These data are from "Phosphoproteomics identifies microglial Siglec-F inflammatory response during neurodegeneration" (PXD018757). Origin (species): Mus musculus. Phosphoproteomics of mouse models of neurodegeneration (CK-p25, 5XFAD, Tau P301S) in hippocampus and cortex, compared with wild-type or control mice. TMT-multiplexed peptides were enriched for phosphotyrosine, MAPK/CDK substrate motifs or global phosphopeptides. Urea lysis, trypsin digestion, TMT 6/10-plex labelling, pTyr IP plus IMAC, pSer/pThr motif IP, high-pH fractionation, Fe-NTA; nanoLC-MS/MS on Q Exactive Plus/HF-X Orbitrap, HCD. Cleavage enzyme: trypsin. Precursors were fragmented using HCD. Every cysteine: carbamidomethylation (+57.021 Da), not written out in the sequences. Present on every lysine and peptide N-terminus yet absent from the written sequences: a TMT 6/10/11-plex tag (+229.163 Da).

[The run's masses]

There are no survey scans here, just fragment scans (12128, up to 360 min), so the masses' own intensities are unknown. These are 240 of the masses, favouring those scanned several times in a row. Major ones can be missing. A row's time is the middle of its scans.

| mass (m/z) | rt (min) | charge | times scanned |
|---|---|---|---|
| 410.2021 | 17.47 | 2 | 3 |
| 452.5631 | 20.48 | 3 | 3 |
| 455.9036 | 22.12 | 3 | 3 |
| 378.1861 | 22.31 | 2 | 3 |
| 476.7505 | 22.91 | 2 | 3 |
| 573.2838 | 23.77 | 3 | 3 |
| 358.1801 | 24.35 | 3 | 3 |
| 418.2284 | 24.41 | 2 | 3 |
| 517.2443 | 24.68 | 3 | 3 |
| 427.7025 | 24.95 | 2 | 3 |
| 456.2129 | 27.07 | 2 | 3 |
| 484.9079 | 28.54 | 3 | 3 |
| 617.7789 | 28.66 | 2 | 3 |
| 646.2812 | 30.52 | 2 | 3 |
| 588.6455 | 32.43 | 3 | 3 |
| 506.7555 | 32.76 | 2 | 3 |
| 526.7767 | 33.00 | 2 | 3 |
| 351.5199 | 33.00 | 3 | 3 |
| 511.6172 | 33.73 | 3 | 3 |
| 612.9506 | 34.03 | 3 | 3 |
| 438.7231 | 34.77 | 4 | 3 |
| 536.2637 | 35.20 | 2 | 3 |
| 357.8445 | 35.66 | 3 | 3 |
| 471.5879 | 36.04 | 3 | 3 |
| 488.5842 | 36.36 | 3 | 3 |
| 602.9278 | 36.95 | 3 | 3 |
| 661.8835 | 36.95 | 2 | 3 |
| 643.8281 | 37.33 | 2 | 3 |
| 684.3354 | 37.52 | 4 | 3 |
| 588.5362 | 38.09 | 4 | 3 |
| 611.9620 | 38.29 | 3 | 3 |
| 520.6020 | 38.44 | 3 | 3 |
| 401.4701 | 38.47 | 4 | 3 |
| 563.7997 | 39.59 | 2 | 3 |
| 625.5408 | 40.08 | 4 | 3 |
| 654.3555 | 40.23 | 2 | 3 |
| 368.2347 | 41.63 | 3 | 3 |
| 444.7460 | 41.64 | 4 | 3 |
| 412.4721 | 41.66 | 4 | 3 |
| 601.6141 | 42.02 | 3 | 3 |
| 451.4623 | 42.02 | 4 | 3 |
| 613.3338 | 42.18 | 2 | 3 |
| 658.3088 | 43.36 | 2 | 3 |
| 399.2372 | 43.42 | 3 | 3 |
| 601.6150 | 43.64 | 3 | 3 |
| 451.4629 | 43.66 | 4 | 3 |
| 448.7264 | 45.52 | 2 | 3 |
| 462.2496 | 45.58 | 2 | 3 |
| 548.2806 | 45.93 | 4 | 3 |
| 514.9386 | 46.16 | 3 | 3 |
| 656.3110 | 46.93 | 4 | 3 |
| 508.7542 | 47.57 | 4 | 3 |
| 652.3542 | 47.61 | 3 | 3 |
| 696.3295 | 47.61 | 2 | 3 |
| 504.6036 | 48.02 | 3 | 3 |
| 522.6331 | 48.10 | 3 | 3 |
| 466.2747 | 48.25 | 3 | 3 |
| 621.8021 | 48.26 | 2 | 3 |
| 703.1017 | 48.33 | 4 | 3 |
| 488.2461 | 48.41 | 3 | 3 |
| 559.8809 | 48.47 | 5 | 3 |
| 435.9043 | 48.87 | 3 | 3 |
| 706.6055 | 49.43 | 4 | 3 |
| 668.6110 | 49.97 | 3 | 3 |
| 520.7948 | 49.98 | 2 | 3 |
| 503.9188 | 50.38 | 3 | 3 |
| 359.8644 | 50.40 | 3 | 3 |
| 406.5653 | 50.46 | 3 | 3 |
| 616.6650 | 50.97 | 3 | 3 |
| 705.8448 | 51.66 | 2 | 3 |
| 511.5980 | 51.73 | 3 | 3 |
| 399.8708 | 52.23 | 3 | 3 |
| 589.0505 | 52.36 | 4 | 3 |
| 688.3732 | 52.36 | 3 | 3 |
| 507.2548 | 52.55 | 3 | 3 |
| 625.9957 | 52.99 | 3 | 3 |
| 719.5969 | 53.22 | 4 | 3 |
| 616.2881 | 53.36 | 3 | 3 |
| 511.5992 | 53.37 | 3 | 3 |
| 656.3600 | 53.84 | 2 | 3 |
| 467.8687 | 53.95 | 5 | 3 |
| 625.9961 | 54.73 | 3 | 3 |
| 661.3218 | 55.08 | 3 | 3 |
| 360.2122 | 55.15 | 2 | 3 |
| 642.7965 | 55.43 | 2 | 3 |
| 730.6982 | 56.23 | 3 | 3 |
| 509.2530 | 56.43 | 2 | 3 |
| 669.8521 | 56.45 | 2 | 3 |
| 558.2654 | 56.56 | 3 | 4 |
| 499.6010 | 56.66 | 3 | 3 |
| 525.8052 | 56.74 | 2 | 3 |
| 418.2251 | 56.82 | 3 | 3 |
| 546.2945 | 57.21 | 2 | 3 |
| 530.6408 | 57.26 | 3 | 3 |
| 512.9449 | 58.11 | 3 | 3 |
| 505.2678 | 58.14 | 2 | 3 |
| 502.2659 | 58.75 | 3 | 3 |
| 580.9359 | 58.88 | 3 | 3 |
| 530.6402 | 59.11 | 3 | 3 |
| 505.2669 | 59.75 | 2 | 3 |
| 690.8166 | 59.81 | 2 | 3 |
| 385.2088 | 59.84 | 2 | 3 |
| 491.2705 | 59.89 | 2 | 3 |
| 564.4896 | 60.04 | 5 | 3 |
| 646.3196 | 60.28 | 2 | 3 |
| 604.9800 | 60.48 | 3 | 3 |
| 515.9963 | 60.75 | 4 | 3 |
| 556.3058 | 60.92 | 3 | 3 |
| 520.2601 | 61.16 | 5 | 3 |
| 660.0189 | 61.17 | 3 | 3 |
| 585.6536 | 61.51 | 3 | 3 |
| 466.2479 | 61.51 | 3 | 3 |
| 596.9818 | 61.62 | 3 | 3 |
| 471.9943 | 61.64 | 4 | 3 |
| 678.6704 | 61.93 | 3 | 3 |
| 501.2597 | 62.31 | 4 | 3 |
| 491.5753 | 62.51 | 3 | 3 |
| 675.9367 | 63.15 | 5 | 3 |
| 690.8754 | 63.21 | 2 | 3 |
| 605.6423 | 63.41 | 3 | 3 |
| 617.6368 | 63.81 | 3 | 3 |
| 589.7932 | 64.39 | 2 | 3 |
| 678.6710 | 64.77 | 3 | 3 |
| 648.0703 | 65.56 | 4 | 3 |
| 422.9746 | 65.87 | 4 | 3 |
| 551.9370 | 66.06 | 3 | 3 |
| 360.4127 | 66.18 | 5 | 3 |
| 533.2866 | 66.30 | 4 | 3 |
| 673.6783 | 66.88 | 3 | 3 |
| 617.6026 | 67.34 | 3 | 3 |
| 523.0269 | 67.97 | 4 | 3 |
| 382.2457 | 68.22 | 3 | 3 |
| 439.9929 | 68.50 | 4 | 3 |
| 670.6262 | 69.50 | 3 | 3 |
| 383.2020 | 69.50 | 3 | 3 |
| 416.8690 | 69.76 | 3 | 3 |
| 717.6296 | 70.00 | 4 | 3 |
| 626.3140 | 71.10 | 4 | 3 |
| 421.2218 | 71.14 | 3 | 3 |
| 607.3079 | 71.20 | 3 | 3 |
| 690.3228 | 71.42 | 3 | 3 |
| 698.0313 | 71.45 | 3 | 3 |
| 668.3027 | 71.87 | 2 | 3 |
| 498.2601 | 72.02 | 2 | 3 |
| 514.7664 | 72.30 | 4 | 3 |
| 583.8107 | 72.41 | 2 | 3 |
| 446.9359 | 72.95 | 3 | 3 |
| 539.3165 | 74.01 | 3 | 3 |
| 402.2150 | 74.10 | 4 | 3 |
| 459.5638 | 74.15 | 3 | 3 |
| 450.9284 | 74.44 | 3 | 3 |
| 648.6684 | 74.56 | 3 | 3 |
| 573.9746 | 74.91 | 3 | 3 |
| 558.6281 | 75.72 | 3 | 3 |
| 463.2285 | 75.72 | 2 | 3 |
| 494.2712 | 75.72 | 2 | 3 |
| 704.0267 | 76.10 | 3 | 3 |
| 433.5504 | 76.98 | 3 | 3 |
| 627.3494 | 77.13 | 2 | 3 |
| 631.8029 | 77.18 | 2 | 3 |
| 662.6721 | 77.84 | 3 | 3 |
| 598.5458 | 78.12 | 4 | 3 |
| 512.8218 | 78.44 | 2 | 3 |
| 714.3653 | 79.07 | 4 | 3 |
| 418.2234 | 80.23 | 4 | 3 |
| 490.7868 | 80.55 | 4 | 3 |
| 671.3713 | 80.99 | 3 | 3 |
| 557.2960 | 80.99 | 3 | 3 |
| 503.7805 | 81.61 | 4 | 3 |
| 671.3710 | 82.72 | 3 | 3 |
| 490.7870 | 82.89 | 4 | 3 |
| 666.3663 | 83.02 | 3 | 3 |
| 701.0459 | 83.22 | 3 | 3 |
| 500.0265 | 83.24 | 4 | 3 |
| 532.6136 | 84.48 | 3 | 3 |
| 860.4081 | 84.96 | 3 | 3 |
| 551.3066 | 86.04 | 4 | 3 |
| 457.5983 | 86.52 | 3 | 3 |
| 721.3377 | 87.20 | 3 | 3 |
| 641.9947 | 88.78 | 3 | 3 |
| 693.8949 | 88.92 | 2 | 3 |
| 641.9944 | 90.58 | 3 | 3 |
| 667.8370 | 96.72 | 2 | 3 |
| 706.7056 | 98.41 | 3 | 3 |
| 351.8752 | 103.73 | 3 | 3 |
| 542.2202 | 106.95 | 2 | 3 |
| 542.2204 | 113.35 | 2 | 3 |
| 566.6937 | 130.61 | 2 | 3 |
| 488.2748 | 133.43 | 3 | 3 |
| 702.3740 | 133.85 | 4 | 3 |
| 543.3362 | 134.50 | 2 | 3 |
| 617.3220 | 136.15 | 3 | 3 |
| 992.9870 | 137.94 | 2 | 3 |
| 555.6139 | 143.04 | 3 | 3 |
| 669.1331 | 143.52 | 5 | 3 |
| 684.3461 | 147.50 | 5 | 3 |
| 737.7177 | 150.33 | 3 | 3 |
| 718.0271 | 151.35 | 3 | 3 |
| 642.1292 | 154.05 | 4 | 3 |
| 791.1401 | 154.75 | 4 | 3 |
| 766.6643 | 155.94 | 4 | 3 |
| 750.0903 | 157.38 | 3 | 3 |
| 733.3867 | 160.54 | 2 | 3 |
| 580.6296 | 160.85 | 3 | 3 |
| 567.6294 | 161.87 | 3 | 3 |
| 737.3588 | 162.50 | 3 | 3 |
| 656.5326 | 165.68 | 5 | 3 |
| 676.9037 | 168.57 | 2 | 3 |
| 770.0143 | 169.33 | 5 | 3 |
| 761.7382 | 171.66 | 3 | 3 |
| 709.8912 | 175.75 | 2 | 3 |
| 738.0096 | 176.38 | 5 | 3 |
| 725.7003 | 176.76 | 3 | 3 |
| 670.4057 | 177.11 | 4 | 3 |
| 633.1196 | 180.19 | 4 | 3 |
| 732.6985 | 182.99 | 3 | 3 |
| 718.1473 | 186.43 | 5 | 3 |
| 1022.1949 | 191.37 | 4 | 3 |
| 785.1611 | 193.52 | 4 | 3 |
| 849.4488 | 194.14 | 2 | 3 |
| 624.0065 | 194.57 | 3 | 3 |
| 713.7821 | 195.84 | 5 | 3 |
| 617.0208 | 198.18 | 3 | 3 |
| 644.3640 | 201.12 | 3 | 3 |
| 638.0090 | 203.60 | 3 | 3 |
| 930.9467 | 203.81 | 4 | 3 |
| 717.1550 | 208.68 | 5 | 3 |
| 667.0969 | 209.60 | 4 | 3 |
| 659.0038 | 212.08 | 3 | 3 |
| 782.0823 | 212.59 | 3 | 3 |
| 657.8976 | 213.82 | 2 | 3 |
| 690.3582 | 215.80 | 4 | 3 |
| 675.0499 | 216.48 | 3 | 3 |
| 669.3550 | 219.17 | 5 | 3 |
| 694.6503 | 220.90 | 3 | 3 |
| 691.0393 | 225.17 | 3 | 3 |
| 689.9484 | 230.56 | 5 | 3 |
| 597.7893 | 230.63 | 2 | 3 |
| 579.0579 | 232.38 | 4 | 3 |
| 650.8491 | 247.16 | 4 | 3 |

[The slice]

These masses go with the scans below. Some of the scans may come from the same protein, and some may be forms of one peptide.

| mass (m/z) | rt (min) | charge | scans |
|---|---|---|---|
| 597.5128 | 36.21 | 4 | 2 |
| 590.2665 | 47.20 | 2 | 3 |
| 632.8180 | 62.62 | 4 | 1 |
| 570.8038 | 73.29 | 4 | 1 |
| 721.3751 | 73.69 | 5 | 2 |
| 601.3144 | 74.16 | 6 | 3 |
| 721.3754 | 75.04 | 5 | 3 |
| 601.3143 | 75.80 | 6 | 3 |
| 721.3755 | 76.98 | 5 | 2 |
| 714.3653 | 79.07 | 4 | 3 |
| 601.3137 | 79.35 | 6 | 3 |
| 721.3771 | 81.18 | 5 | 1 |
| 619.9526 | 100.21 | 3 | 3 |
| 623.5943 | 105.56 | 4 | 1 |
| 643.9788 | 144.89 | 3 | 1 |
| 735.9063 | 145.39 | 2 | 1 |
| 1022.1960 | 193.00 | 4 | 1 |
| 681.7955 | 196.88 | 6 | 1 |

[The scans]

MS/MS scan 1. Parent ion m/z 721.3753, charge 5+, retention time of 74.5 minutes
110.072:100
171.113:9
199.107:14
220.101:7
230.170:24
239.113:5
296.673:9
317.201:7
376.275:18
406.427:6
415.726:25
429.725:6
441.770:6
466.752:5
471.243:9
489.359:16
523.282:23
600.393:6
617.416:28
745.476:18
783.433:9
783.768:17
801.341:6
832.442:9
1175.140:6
Top candidate: SHS[Phospho]PTHTPTPETKPPTEDELHQQIK - 0.85
From: Regulator of G-protein signaling 7 (Rgs7, O54829)
Matched peaks:
y1 +K: 376.275
y2 +I: 489.359
y3 +Q: 617.416
y4 +Q: 745.476
y5^2 +H: 441.770
y12^2: 832.442
y16^3: 783.433
b1 +S: 317.201
y3-NH3: 600.393
b3-H3PO4: 523.282
b5-H2O: 801.341
b6-H3PO4^2: 429.725
internal PT-CO: 171.113
internal PT: 199.107
internal TH: 239.113
imm(H): 110.072
whole tag: 230.170
y16^3 M+1: 783.768

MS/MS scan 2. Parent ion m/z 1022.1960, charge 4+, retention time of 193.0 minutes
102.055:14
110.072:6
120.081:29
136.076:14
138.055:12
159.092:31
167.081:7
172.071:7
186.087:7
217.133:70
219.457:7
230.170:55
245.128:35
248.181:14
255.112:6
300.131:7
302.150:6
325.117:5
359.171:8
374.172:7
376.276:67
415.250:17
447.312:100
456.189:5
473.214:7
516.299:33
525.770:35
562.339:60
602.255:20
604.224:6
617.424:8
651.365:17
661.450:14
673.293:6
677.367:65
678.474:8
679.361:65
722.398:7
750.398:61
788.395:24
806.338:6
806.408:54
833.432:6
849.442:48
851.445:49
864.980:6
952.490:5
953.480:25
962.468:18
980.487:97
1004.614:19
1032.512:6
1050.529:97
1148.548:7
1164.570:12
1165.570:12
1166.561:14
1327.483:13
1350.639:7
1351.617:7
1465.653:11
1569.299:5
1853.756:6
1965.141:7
Top candidate: GQTYATEWS[Phospho]DDESGNPFGGNEANGGANPFEDDAK - 0.70; or GQTYATEWSDDES[Phospho]GNPFGGNEANGGANPFEDDAK - 0.20
The fragments leave the site open.
From: Protein kinase C and casein kinase substrate in neurons protein 1 (Pacsin1, Q61644)
Matched peaks (top candidate):
y1 +K: 376.276
y2 +A: 447.312
y3 +D: 562.339
y4 +D: 677.367
y5 +E: 806.408
y6 +F: 953.480
y7 +P: 1050.529
y7^2: 525.770
y8 +N: 1164.570
b2 +GQ: 415.250
b3 +T: 516.299
b4 +Y: 679.361
b5 +A: 750.398
b6 +T: 851.445
b7 +E: 980.487
b8 +W: 1166.561
y5-H2O: 788.395
y7-H2O: 1032.512
b6-H2O: 833.432
b7-H2O: 962.468
b8-H2O: 1148.548
b11-H3PO4: 1465.653
a4: 651.365
a5: 722.398
a7: 952.490
internal GN: 172.071
internal AN: 186.087
internal PF-CO: 217.133
internal PF: 245.128
internal ANGG: 300.131
internal PFG: 302.150
internal NPF: 359.171
internal PFE: 374.172
internal PFGGN: 473.214
internal PFGGNE: 602.255
internal PFEDD: 604.224
imm(E): 102.055
imm(F): 120.081
imm(Y): 136.076
imm(W): 159.092
whole tag: 230.170
y8 M+1: 1165.570

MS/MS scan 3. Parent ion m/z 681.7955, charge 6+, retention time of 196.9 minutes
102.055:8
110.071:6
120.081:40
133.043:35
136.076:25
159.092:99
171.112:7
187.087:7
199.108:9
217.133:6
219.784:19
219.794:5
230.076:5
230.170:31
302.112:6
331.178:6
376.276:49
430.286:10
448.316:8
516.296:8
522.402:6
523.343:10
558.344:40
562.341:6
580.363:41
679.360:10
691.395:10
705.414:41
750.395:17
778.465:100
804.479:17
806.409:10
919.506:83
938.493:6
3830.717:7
Top candidate: GQTYAT[Phospho]EWSDDESGNPFGGNEANGGANPFEDDAK - 0.35; or GQTYATEWS[Phospho]DDESGNPFGGNEANGGANPFEDDAK - 0.15; or GQTYATEWSDDES[Phospho]GNPFGGNEANGGANPFEDDAK - 0.10
The fragments leave the site open.
From: Protein kinase C and casein kinase substrate in neurons protein 1 (Pacsin1, Q61644), if the peptide is right
Matched peaks (top candidate):
y1 +K: 376.276
y3 +DA: 562.341
y5 +ED: 806.409
b3 +GQT: 516.296
b4 +Y: 679.360
b5 +A: 750.395
y2-NH3: 430.286
imm(E): 102.055
imm(F): 120.081
imm(Y): 136.076
imm(W): 159.092
whole tag: 230.170
Probable second peptide in the scan: SIQFVDWCPTGFK (3+, m/z 681.70): y2 523.343, b3 558.344, y3 580.363, b4 705.414, y5 778.465, b5 804.479, b6 919.506, y6 938.493

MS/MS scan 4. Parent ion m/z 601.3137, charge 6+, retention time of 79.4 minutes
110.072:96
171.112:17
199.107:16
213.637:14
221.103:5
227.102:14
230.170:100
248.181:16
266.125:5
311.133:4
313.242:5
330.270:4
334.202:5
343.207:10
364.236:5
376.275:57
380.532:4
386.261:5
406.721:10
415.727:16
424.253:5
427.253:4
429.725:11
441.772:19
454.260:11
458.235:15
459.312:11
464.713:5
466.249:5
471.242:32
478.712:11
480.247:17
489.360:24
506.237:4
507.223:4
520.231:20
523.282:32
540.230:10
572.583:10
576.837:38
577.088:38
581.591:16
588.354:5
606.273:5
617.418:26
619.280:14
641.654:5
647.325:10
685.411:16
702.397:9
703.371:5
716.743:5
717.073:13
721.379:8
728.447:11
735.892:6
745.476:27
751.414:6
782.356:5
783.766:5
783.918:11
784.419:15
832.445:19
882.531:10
The same neutral mass as scan 1, in a different charge state, but 5 min later. The peaks in common include that scan's y1, y2, y3, y4, y5^2 and y12^2.
Top candidate: SHS[Phospho]PTHTPTPETKPPTEDELHQQIK - 0.95
From: Regulator of G-protein signaling 7 (Rgs7, O54829)
Matched peaks:
y1 +K: 376.275
y2 +I: 489.360
y3 +Q: 617.418
y4 +Q: 745.476
y5 +H: 882.531
y5^2: 441.772
y11^2: 783.918
y12^2 +P: 832.445
b2 +SH: 454.260
b3^2 +S[Phospho]: 311.133
b6^2 +PTH: 478.712
b13^3: 647.325
y4-NH3: 728.447
b3-H3PO4: 523.282
b5-H3PO4: 721.379
b6-H3PO4^2: 429.725
b7-H3PO4^2: 480.247
b7-H2O^2: 520.231
b9-H2O^2: 619.280
internal PT-CO: 171.112
internal PT: 199.107
internal PE: 227.102
internal HQ: 266.125
internal TK: 459.312
internal PPTED: 540.230
internal ETK: 588.354
internal PETK: 685.411
imm(H): 110.072
whole tag: 230.170
y11^2 M+1: 784.419

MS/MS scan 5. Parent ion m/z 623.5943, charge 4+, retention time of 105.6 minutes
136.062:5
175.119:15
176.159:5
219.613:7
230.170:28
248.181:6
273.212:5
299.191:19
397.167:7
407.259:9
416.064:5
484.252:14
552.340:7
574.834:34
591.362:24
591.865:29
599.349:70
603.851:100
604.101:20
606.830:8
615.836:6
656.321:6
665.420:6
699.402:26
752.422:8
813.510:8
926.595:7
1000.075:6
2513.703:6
Top candidate: S[Phospho]PTAGDKDGPTLPSKPR - 0.90
From: Sodium/potassium/calcium exchanger 2 (Slc24a2, Q8BUN9)
Matched peaks:
y1 +R: 175.119
y5: 813.510
y5^2: 407.259
y6 +L: 926.595
y9^2 +GPT: 591.362
b1 +S[Phospho]: 397.167
b8-H3PO4^2: 606.830
whole tag: 230.170
y9^2 M+1: 591.865

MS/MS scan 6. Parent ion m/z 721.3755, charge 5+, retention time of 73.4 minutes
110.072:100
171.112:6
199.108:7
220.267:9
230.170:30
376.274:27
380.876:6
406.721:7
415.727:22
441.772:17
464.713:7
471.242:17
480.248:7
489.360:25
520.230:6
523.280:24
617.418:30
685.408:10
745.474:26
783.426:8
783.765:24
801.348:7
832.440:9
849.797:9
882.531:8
Same precursor as scan 1. Recurring here: that scan's y1, y2, y3, y4, y5^2, y12^2 and y16^3.
Top candidate: SHS[Phospho]PTHTPTPETKPPTEDELHQQIK - 0.65; or S[Phospho]HSPTHTPTPETKPPTEDELHQQIK - 0.15
The fragments leave the site open.
From: Regulator of G-protein signaling 7 (Rgs7, O54829)
Matched peaks (top candidate):
y1 +K: 376.274
y2 +I: 489.360
y3 +Q: 617.418
y4 +Q: 745.474
y5 +H: 882.531
y5^2: 441.772
y12^2: 832.440
y16^3: 783.426
b3-H3PO4: 523.280
b5-H2O: 801.348
b7-H3PO4^2: 480.248
b7-H2O^2: 520.230
internal PT-CO: 171.112
internal PT: 199.108
internal PETK: 685.408
imm(H): 110.072
whole tag: 230.170

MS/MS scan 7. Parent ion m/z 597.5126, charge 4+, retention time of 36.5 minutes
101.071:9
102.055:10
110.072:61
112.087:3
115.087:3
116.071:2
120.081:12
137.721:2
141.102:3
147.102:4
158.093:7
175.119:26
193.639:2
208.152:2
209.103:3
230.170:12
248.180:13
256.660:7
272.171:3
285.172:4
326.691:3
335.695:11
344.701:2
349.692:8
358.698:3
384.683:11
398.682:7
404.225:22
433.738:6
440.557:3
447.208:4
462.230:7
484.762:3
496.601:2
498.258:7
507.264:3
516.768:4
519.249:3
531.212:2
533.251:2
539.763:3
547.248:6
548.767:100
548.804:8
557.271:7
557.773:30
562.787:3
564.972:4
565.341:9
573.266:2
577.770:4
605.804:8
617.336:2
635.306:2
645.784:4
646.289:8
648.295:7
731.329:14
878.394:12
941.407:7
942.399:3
Top candidate: RGS[Phospho]GEPAEQSHFM[Oxidation]EDGTAR - 0.99
From: Caskin-1 (Caskin1, Q6P9K8)
Matched peaks:
y1 +R: 175.119
y4 +GTA: 404.225
y5 +D: 519.249
y6 +E: 648.295
y8 +FM[Oxidation]: 942.399
b1^2 +R: 193.639
b5^2: 398.682
b6^2 +P: 447.208
b8^2 +AE: 547.248
y1-NH3: 158.093
y7-CH4SO: 731.329
y8-CH4SO: 878.394
b3-H3PO4^2: 256.660
b4-H3PO4^2: 285.172
b5-H3PO4^2: 349.692
b7-H3PO4^2: 433.738
b8-H3PO4^2: 498.258
b10-H3PO4^2: 605.804
b10-H2O^2: 645.784
imm(Q): 101.071
imm(E): 102.055
imm(H): 110.072
imm(R-NH3): 112.087
imm(F): 120.081
whole tag: 230.170

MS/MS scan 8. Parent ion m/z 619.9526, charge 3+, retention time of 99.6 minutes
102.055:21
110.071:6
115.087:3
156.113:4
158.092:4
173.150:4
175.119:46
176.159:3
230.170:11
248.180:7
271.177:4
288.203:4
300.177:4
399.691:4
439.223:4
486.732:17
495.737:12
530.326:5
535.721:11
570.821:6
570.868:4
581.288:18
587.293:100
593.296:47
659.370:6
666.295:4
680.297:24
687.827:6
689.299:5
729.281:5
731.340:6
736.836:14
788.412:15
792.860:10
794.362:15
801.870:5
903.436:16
Top candidate: S[Phospho]SGREEDEEELLR - 0.80; or SS[Phospho]GREEDEEELLR - 0.15
The fragments leave the site open.
From: Actin-binding LIM protein 1 (Ablim1, Q8K4G5)
Matched peaks (top candidate):
y1 +R: 175.119
y2 +L: 288.203
y4 +EL: 530.326
y5 +E: 659.370
y6 +E: 788.412
y7 +D: 903.436
y11^2: 687.827
y12^2 +S: 731.340
b7^2: 535.721
b10^2 +EEE: 729.281
y1-NH3: 158.092
y2-NH3: 271.177
b4-NH3: 680.297
b4-H3PO4^2: 300.177
b7-H3PO4^2: 486.732
b11-H3PO4^2: 736.836
prec-H3PO4^3: 587.293
imm(E): 102.055
whole tag: 230.170

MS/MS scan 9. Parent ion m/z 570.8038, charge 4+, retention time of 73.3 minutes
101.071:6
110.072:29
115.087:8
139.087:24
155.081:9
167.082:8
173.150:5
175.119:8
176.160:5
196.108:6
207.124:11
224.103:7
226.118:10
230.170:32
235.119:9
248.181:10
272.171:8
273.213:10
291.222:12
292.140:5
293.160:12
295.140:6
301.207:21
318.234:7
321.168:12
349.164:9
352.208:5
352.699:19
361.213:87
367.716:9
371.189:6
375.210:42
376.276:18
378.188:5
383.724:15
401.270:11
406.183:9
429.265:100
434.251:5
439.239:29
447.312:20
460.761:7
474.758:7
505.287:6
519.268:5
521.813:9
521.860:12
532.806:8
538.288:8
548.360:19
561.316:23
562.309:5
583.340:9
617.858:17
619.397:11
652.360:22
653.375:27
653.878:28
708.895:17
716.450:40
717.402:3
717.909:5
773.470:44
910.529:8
Top candidate: AQPGS[Phospho]PQALGGPHGPATAK - 0.99
From: Caskin-1 (Caskin1, Q6P9K8)
Matched peaks:
y1 +K: 376.276
y2 +A: 447.312
y3 +T: 548.360
y4 +A: 619.397
y5 +P: 716.450
y6 +G: 773.470
y7 +H: 910.529
y9^2 +GP: 532.806
y10^2 +G: 561.316
y11^2 +L: 617.858
y12^2 +A: 653.375
y13^2 +Q: 717.402
b1 +A: 301.207
b2 +Q: 429.265
b4 +PG: 583.340
y13-NH3^2: 708.895
b5-H3PO4: 652.360
a1: 273.213
a2: 401.270
internal PG: 155.081
internal PH-CO: 207.124
internal QP: 226.118
internal PH: 235.119
internal GPH: 292.140
internal GGPH: 349.164
imm(Q): 101.071
imm(H): 110.072
whole tag: 230.170
y12^2 M+1: 653.878
y13^2 M+1: 717.909

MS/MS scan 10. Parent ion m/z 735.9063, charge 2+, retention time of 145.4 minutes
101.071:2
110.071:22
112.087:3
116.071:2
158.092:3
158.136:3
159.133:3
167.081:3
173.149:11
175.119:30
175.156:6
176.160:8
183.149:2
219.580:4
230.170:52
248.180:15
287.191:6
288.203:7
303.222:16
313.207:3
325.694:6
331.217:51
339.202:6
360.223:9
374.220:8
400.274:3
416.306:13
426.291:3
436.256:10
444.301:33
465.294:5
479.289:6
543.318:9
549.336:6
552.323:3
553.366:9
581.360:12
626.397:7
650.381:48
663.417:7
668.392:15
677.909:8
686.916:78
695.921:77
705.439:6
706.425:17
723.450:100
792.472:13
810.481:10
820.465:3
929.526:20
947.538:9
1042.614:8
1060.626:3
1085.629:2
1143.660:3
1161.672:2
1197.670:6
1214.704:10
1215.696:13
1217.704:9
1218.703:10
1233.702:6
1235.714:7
Top candidate: TLHS[Phospho]PPLQLR - 0.99
From: Inositol hexakisphosphate and diphosphoinositol-pentakisphosphate kinase 1 (Ppip5k1, A2ARP1)
Matched peaks:
y1 +R: 175.119
y2 +L: 288.203
y5 +PLQ: 626.397
y6 +P: 723.450
b1 +T: 331.217
b2 +L: 444.301
b3 +H: 581.360
y1-NH3: 158.092
y6-NH3: 706.425
y7-H3PO4: 792.472
y8-H3PO4: 929.526
y9-H3PO4: 1042.614
b2-H2O: 426.291
b4-H3PO4: 650.381
b5-H3PO4^2: 374.220
b7-H3PO4^2: 479.289
b8-H3PO4: 1085.629
b8-H3PO4^2: 543.318
a1: 303.222
a2: 416.306
a3: 553.366
prec-H3PO4^2: 686.916
internal PLQ: 339.202
internal PPLQ: 436.256
internal PPLQL: 549.336
imm(Q): 101.071
imm(H): 110.071
imm(R-NH3): 112.087
whole tag: 230.170

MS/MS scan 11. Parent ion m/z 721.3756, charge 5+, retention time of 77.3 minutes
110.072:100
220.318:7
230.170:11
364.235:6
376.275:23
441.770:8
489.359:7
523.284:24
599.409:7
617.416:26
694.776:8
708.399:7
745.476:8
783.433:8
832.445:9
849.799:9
Same precursor as scan 1, but 3 min later. Recurring here: that scan's y1, y2, y3, y4, y5^2, y12^2 and y16^3.
Top candidate: SHS[Phospho]PTHTPTPETKPPTEDELHQQIK - 0.55; or S[Phospho]HSPTHTPTPETKPPTEDELHQQIK - 0.15; or SHSPTHT[Phospho]PTPETKPPTEDELHQQIK - 0.10; or SHSPTHTPT[Phospho]PETKPPTEDELHQQIK - 0.05
The fragments leave the site open.
From: Regulator of G-protein signaling 7 (Rgs7, O54829)
Matched peaks (top candidate):
y1 +K: 376.275
y2 +I: 489.359
y3 +Q: 617.416
y4 +Q: 745.476
y5^2 +H: 441.770
y12^2: 832.445
y16^3: 783.433
y3-H2O: 599.409
b3-H3PO4: 523.284
imm(H): 110.072
whole tag: 230.170

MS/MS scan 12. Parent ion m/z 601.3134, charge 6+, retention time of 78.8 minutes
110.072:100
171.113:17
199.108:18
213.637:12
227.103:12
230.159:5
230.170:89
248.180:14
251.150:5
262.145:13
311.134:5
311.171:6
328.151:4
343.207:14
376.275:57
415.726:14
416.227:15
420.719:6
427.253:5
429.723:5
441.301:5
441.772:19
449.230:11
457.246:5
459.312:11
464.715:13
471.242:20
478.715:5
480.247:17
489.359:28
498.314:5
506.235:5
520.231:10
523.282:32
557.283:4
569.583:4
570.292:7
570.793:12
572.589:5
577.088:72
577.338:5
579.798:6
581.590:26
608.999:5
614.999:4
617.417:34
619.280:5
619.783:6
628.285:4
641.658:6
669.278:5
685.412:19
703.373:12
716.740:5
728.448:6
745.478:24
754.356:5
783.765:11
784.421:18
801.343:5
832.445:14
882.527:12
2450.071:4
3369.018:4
Top candidate: SHS[Phospho]PTHTPTPETKPPTEDELHQQIK - 0.45; or S[Phospho]HSPTHTPTPETKPPTEDELHQQIK - 0.45
The fragments leave the site open.
From: Regulator of G-protein signaling 7 (Rgs7, O54829)
Matched peaks (top candidate):
y1 +K: 376.275
y2 +I: 489.359
y3 +Q: 617.417
y4 +Q: 745.478
y5 +H: 882.527
y5^2: 441.772
y6^2 +L: 498.314
y12^2: 832.445
b3^2 +SHS[Phospho]: 311.134
b6^2 +PTH: 478.715
b9^2 +TPT: 628.285
y4-NH3: 728.448
b3-H3PO4: 523.282
b3-H3PO4^2: 262.145
b5-H2O: 801.343
b6-H3PO4^2: 429.723
b7-H3PO4^2: 480.247
b7-H2O^2: 520.231
b9-H2O^2: 619.280
internal PT-CO: 171.113
internal PT: 199.108
internal PE: 227.103
internal LH: 251.150
internal TPE: 328.151
internal TK-H2O: 441.301
internal TK: 459.312
internal PETK: 685.412
imm(H): 110.072
whole tag: 230.170
b9-H2O^2 M+1: 619.783

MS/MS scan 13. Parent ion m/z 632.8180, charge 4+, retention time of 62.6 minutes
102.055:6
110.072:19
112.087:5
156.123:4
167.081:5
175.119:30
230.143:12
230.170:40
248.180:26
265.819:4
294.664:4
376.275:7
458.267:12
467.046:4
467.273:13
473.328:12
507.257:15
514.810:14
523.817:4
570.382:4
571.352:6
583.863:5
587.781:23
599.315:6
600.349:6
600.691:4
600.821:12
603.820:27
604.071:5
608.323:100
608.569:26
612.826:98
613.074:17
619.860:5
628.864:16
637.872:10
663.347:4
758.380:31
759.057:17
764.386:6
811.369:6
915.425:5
Top candidate: GS[Phospho]SKDLLDNQSQEEQRR - 0.60; or GSS[Phospho]KDLLDNQSQEEQRR - 0.40
The fragments leave the site open.
From: Eukaryotic translation initiation factor 4 gamma 3 (Eif4g3, Q80XI3)
Matched peaks (top candidate):
y1 +R: 175.119
y3^2 +QR: 230.143
y4^2 +E: 294.664
y9^2: 587.781
y12^2 +LLD: 758.380
y14^3 +KD: 663.347
b5^2: 507.257
y7-NH3: 915.425
b5-H3PO4^2: 458.267
b6-H3PO4^2: 514.810
b7-H3PO4^2: 571.352
b8-H3PO4^2: 628.864
prec-H3PO4^4: 608.323
imm(E): 102.055
imm(R-NH3): 112.087
whole tag: 230.170
prec-H3PO4^4 M+1: 608.569

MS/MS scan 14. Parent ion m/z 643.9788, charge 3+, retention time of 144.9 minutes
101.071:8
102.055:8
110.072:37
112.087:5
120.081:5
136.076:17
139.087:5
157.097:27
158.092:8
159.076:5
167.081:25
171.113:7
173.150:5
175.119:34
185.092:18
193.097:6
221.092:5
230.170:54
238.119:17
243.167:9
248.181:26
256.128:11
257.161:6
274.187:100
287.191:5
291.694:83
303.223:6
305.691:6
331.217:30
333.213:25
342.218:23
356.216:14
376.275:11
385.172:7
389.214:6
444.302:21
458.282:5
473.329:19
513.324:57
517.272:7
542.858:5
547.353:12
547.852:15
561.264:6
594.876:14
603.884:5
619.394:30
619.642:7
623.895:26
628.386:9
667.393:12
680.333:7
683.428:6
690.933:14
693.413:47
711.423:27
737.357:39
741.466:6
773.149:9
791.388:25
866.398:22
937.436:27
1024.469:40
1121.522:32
Top candidate: TLS[Phospho]PTPSAEGYQDVR - 0.90; or TLSPT[Phospho]PSAEGYQDVR - 0.10
The fragments leave the site open.
From: Actin-binding LIM protein 1 (Ablim1, Q8K4G5)
Matched peaks (top candidate):
y1 +R: 175.119
y2 +V: 274.187
y3 +D: 389.214
y4 +Q: 517.272
y5 +Y: 680.333
y6 +G: 737.357
y7 +E: 866.398
y8 +A: 937.436
y9 +S: 1024.469
y10 +P: 1121.522
y10^2: 561.264
b1 +T: 331.217
b2 +L: 444.302
y1-NH3: 158.092
y2-NH3: 257.161
b3-H3PO4: 513.324
b5-H3PO4: 711.423
b5-H2O: 791.388
a1: 303.223
internal PS-CO: 157.097
internal SA: 159.076
internal PS-H2O: 167.081
internal PS: 185.092
internal GY-CO: 193.097
internal GY: 221.092
internal PSA-H2O: 238.119
internal PSA: 256.128
internal PSAE: 385.172
imm(Q): 101.071
imm(E): 102.055
imm(R-NH3): 112.087
imm(Y): 136.076
whole tag: 230.170

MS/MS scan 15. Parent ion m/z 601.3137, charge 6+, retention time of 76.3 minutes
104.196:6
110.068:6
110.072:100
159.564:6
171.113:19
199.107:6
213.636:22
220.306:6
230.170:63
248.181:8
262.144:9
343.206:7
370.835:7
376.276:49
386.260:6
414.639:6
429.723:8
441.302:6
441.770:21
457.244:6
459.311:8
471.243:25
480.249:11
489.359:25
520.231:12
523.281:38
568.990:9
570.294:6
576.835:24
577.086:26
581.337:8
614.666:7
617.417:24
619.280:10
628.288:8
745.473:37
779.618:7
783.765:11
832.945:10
Same precursor as scan 4, but 3 min earlier. Recurring here: that scan's y1, y2, y3, y4 and y5^2.
Top candidate: SHS[Phospho]PTHTPTPETKPPTEDELHQQIK - 0.55; or S[Phospho]HSPTHTPTPETKPPTEDELHQQIK - 0.30
The fragments leave the site open.
From: Regulator of G-protein signaling 7 (Rgs7, O54829)
Matched peaks (top candidate):
y1 +K: 376.276
y2 +I: 489.359
y3 +Q: 617.417
y4 +Q: 745.473
y5^2 +H: 441.770
b9^2: 628.288
b3-H3PO4: 523.281
b3-H3PO4^2: 262.144
b6-H3PO4^2: 429.723
b7-H3PO4^2: 480.249
b7-H2O^2: 520.231
b9-H2O^2: 619.280
internal PT-CO: 171.113
internal PT: 199.107
internal TK-H2O: 441.302
internal TK: 459.311
imm(H): 110.072
whole tag: 230.170

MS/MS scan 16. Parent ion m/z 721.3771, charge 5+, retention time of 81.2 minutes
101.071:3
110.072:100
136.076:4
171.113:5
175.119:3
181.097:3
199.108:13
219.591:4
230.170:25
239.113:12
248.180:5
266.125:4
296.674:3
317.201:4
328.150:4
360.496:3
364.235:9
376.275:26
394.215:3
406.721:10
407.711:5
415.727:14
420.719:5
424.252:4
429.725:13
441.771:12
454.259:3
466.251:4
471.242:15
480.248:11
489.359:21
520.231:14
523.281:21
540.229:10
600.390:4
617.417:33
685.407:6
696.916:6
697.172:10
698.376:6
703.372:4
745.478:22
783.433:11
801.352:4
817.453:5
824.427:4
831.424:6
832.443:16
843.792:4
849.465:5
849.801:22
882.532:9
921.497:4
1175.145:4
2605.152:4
The same precursor as scan 1, but 7 min later. Recurring here: that scan's b1, y1, y2, y3, y4, y5^2, y12^2 and y16^3.
Top candidate: SHS[Phospho]PTHTPTPETKPPTEDELHQQIK - 0.98
From: Regulator of G-protein signaling 7 (Rgs7, O54829)
Matched peaks:
y1 +K: 376.275
y2 +I: 489.359
y3 +Q: 617.417
y4 +Q: 745.478
y5 +H: 882.532
y5^2: 441.771
y12^2: 832.443
y16^3: 783.433
y18^3 +PT: 849.465
b1 +S: 317.201
b2 +H: 454.259
y3-NH3: 600.390
b3-H3PO4: 523.281
b5-H2O: 801.352
b6-H3PO4^2: 429.725
b7-H3PO4^2: 480.248
b7-H2O^2: 520.231
b13-H3PO4^2: 921.497
internal PT-CO: 171.113
internal PT-H2O: 181.097
internal PT: 199.108
internal TH: 239.113
internal HQ: 266.125
internal TPE: 328.150
internal PPTED: 540.229
internal PETK: 685.407
imm(Q): 101.071
imm(H): 110.072
whole tag: 230.170

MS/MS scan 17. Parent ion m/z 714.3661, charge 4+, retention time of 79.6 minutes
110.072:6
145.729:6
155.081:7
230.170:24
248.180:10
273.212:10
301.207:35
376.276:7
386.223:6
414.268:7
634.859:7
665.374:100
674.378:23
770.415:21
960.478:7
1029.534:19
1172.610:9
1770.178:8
Top candidate: no confident match

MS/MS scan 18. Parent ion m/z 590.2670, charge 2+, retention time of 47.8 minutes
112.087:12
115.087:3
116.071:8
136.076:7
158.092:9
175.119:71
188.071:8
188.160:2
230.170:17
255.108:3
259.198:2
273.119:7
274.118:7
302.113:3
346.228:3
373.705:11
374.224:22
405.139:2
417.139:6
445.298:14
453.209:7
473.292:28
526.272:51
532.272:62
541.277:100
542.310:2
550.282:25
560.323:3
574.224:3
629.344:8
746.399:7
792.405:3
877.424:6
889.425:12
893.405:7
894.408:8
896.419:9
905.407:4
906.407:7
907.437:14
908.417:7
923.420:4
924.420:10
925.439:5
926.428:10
Top candidate: GSVSS[Phospho]YDR - 0.95; or GSVS[Phospho]SYDR - 0.05
The fragments leave the site open.
From: Protein kinase C and casein kinase substrate in neurons protein 1 (Pacsin1, Q61644)
Matched peaks (top candidate):
y1 +R: 175.119
y3 +YD: 453.209
b2 +GS: 374.224
b3 +V: 473.292
b4 +S: 560.323
y1-NH3: 158.092
y2-NH3: 273.119
b4-H2O: 542.310
b5-H3PO4: 629.344
b6-H3PO4: 792.405
b7-H3PO4: 907.437
a1: 259.198
a2: 346.228
a3: 445.298
prec-H3PO4^2: 541.277
imm(R-NH3): 112.087
imm(Y): 136.076
whole tag: 230.170

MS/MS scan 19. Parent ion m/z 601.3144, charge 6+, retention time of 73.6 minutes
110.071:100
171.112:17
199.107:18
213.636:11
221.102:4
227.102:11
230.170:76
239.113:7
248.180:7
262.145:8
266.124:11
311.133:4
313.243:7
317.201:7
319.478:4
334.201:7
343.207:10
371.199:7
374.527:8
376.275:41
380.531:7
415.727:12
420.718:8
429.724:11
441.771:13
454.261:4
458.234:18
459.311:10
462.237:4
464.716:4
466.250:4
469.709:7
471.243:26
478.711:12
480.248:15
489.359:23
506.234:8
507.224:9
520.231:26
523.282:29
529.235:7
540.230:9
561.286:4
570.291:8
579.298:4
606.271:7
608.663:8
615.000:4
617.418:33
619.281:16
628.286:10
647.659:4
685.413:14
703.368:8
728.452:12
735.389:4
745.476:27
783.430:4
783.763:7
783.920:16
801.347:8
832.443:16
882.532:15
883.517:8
Same neutral mass as scan 1, in a different charge state. Recurring here: that scan's b1, y1, y2, y3, y4, y5^2, y12^2 and y16^3.
Top candidate: SHS[Phospho]PTHTPTPETKPPTEDELHQQIK - 0.99
From: Regulator of G-protein signaling 7 (Rgs7, O54829)
Matched peaks:
y1 +K: 376.275
y2 +I: 489.359
y3 +Q: 617.418
y4 +Q: 745.476
y5 +H: 882.532
y5^2: 441.771
y10^2: 735.389
y11^2 +P: 783.920
y12^2 +P: 832.443
y16^3: 783.430
b1 +S: 317.201
b2 +H: 454.261
b3^2 +S[Phospho]: 311.133
b6^2 +PTH: 478.711
b6^3: 319.478
b7^2 +T: 529.235
b9^2 +PT: 628.286
y4-NH3: 728.452
b3-H3PO4: 523.282
b3-H3PO4^2: 262.145
b5-H2O: 801.347
b6-H3PO4^2: 429.724
b6-H2O^2: 469.709
b7-H3PO4^2: 480.248
b7-H2O^2: 520.231
b9-H3PO4^2: 579.298
b9-H2O^2: 619.281
internal PT-CO: 171.112
internal PT: 199.107
internal TH-H2O: 221.102
internal PE: 227.102
internal TH: 239.113
internal HQ: 266.124
internal TK: 459.311
internal PPTED: 540.230
imm(H): 110.071
whole tag: 230.170
y16^3 M+1: 783.763

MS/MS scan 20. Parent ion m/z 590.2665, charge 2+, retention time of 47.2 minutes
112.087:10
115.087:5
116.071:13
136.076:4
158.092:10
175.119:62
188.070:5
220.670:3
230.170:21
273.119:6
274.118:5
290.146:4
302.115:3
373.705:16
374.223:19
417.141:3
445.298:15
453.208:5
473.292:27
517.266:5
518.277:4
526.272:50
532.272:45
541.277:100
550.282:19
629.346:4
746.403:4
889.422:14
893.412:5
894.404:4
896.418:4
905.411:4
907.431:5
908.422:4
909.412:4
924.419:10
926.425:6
The same precursor as scan 18. Recurring here: that scan's b2, b3, y1 and y3.
Top candidate: GSVSS[Phospho]YDR - 0.65; or GSVS[Phospho]SYDR - 0.35
The fragments leave the site open.
From: Protein kinase C and casein kinase substrate in neurons protein 1 (Pacsin1, Q61644)
Matched peaks (top candidate):
y1 +R: 175.119
y2 +D: 290.146
y3 +Y: 453.208
b2 +GS: 374.223
b3 +V: 473.292
y1-NH3: 158.092
y2-NH3: 273.119
b5-H3PO4: 629.346
b7-H3PO4: 907.431
a3: 445.298
prec-H3PO4^2: 541.277
imm(R-NH3): 112.087
imm(Y): 136.076
whole tag: 230.170

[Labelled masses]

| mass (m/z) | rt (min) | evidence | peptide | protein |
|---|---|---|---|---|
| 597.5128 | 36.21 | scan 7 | RGS[Phospho]GEPAEQSHFM[Oxidation]EDGTAR | Caskin1 |
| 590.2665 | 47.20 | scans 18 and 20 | GSVSS[Phospho]YDR (site uncertain) | Pacsin1 |
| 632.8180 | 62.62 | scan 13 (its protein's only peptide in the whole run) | GS[Phospho]SKDLLDNQSQEEQRR (site uncertain) | Eif4g3 (rests on one peptide) |
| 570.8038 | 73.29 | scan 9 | AQPGS[Phospho]PQALGGPHGPATAK | Caskin1 |
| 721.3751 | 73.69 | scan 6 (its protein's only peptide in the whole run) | SHS[Phospho]PTHTPTPETKPPTEDELHQQIK (site uncertain) | Rgs7 (rests on one peptide) |
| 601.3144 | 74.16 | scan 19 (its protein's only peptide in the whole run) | SHS[Phospho]PTHTPTPETKPPTEDELHQQIK | Rgs7 (rests on one peptide) |
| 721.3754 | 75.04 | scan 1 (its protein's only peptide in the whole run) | SHS[Phospho]PTHTPTPETKPPTEDELHQQIK | Rgs7 (rests on one peptide) |
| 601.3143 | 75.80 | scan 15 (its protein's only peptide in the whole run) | SHS[Phospho]PTHTPTPETKPPTEDELHQQIK (site uncertain) | Rgs7 (rests on one peptide) |
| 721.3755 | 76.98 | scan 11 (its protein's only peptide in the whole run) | SHS[Phospho]PTHTPTPETKPPTEDELHQQIK (site uncertain) | Rgs7 (rests on one peptide) |
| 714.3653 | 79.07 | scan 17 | unknown | - |
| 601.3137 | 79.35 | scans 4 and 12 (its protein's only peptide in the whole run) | SHS[Phospho]PTHTPTPETKPPTEDELHQQIK | Rgs7 (rests on one peptide) |
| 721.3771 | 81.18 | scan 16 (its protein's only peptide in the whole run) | SHS[Phospho]PTHTPTPETKPPTEDELHQQIK | Rgs7 (rests on one peptide) |
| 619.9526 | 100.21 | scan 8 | S[Phospho]SGREEDEEELLR (site uncertain) | Ablim1 |
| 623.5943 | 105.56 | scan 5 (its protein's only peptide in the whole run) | S[Phospho]PTAGDKDGPTLPSKPR | Slc24a2 (rests on one peptide) |
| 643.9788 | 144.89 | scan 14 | TLS[Phospho]PTPSAEGYQDVR (site uncertain) | Ablim1 |
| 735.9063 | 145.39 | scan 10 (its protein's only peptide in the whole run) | TLHS[Phospho]PPLQLR | Ppip5k1 (rests on one peptide) |
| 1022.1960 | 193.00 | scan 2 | GQTYATEWS[Phospho]DDESGNPFGGNEANGGANPFEDDAK (site uncertain) | Pacsin1 |
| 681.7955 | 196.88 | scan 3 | GQTYAT[Phospho]EWSDDESGNPFGGNEANGGANPFEDDAK (only a guess) | Pacsin1, if the peptide is right |

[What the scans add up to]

- Scans 2, 18 and 20: 2 peptides of Protein kinase C and casein kinase substrate in neurons protein 1 (Pacsin1, Q61644). These scans cover residues 342-383 of its 441 residues. Scan 3 may belong here too.
- Scans 7 and 9: 2 peptides of Caskin-1 (Caskin1, Q6P9K8). These scans cover residues 787-805 and 1081-1099 of its 1431 residues.
- Scans 8 and 14: 2 peptides of Actin-binding LIM protein 1 (Ablim1, Q8K4G5). These scans cover residues 473-487 and 670-682 of its 861 residues.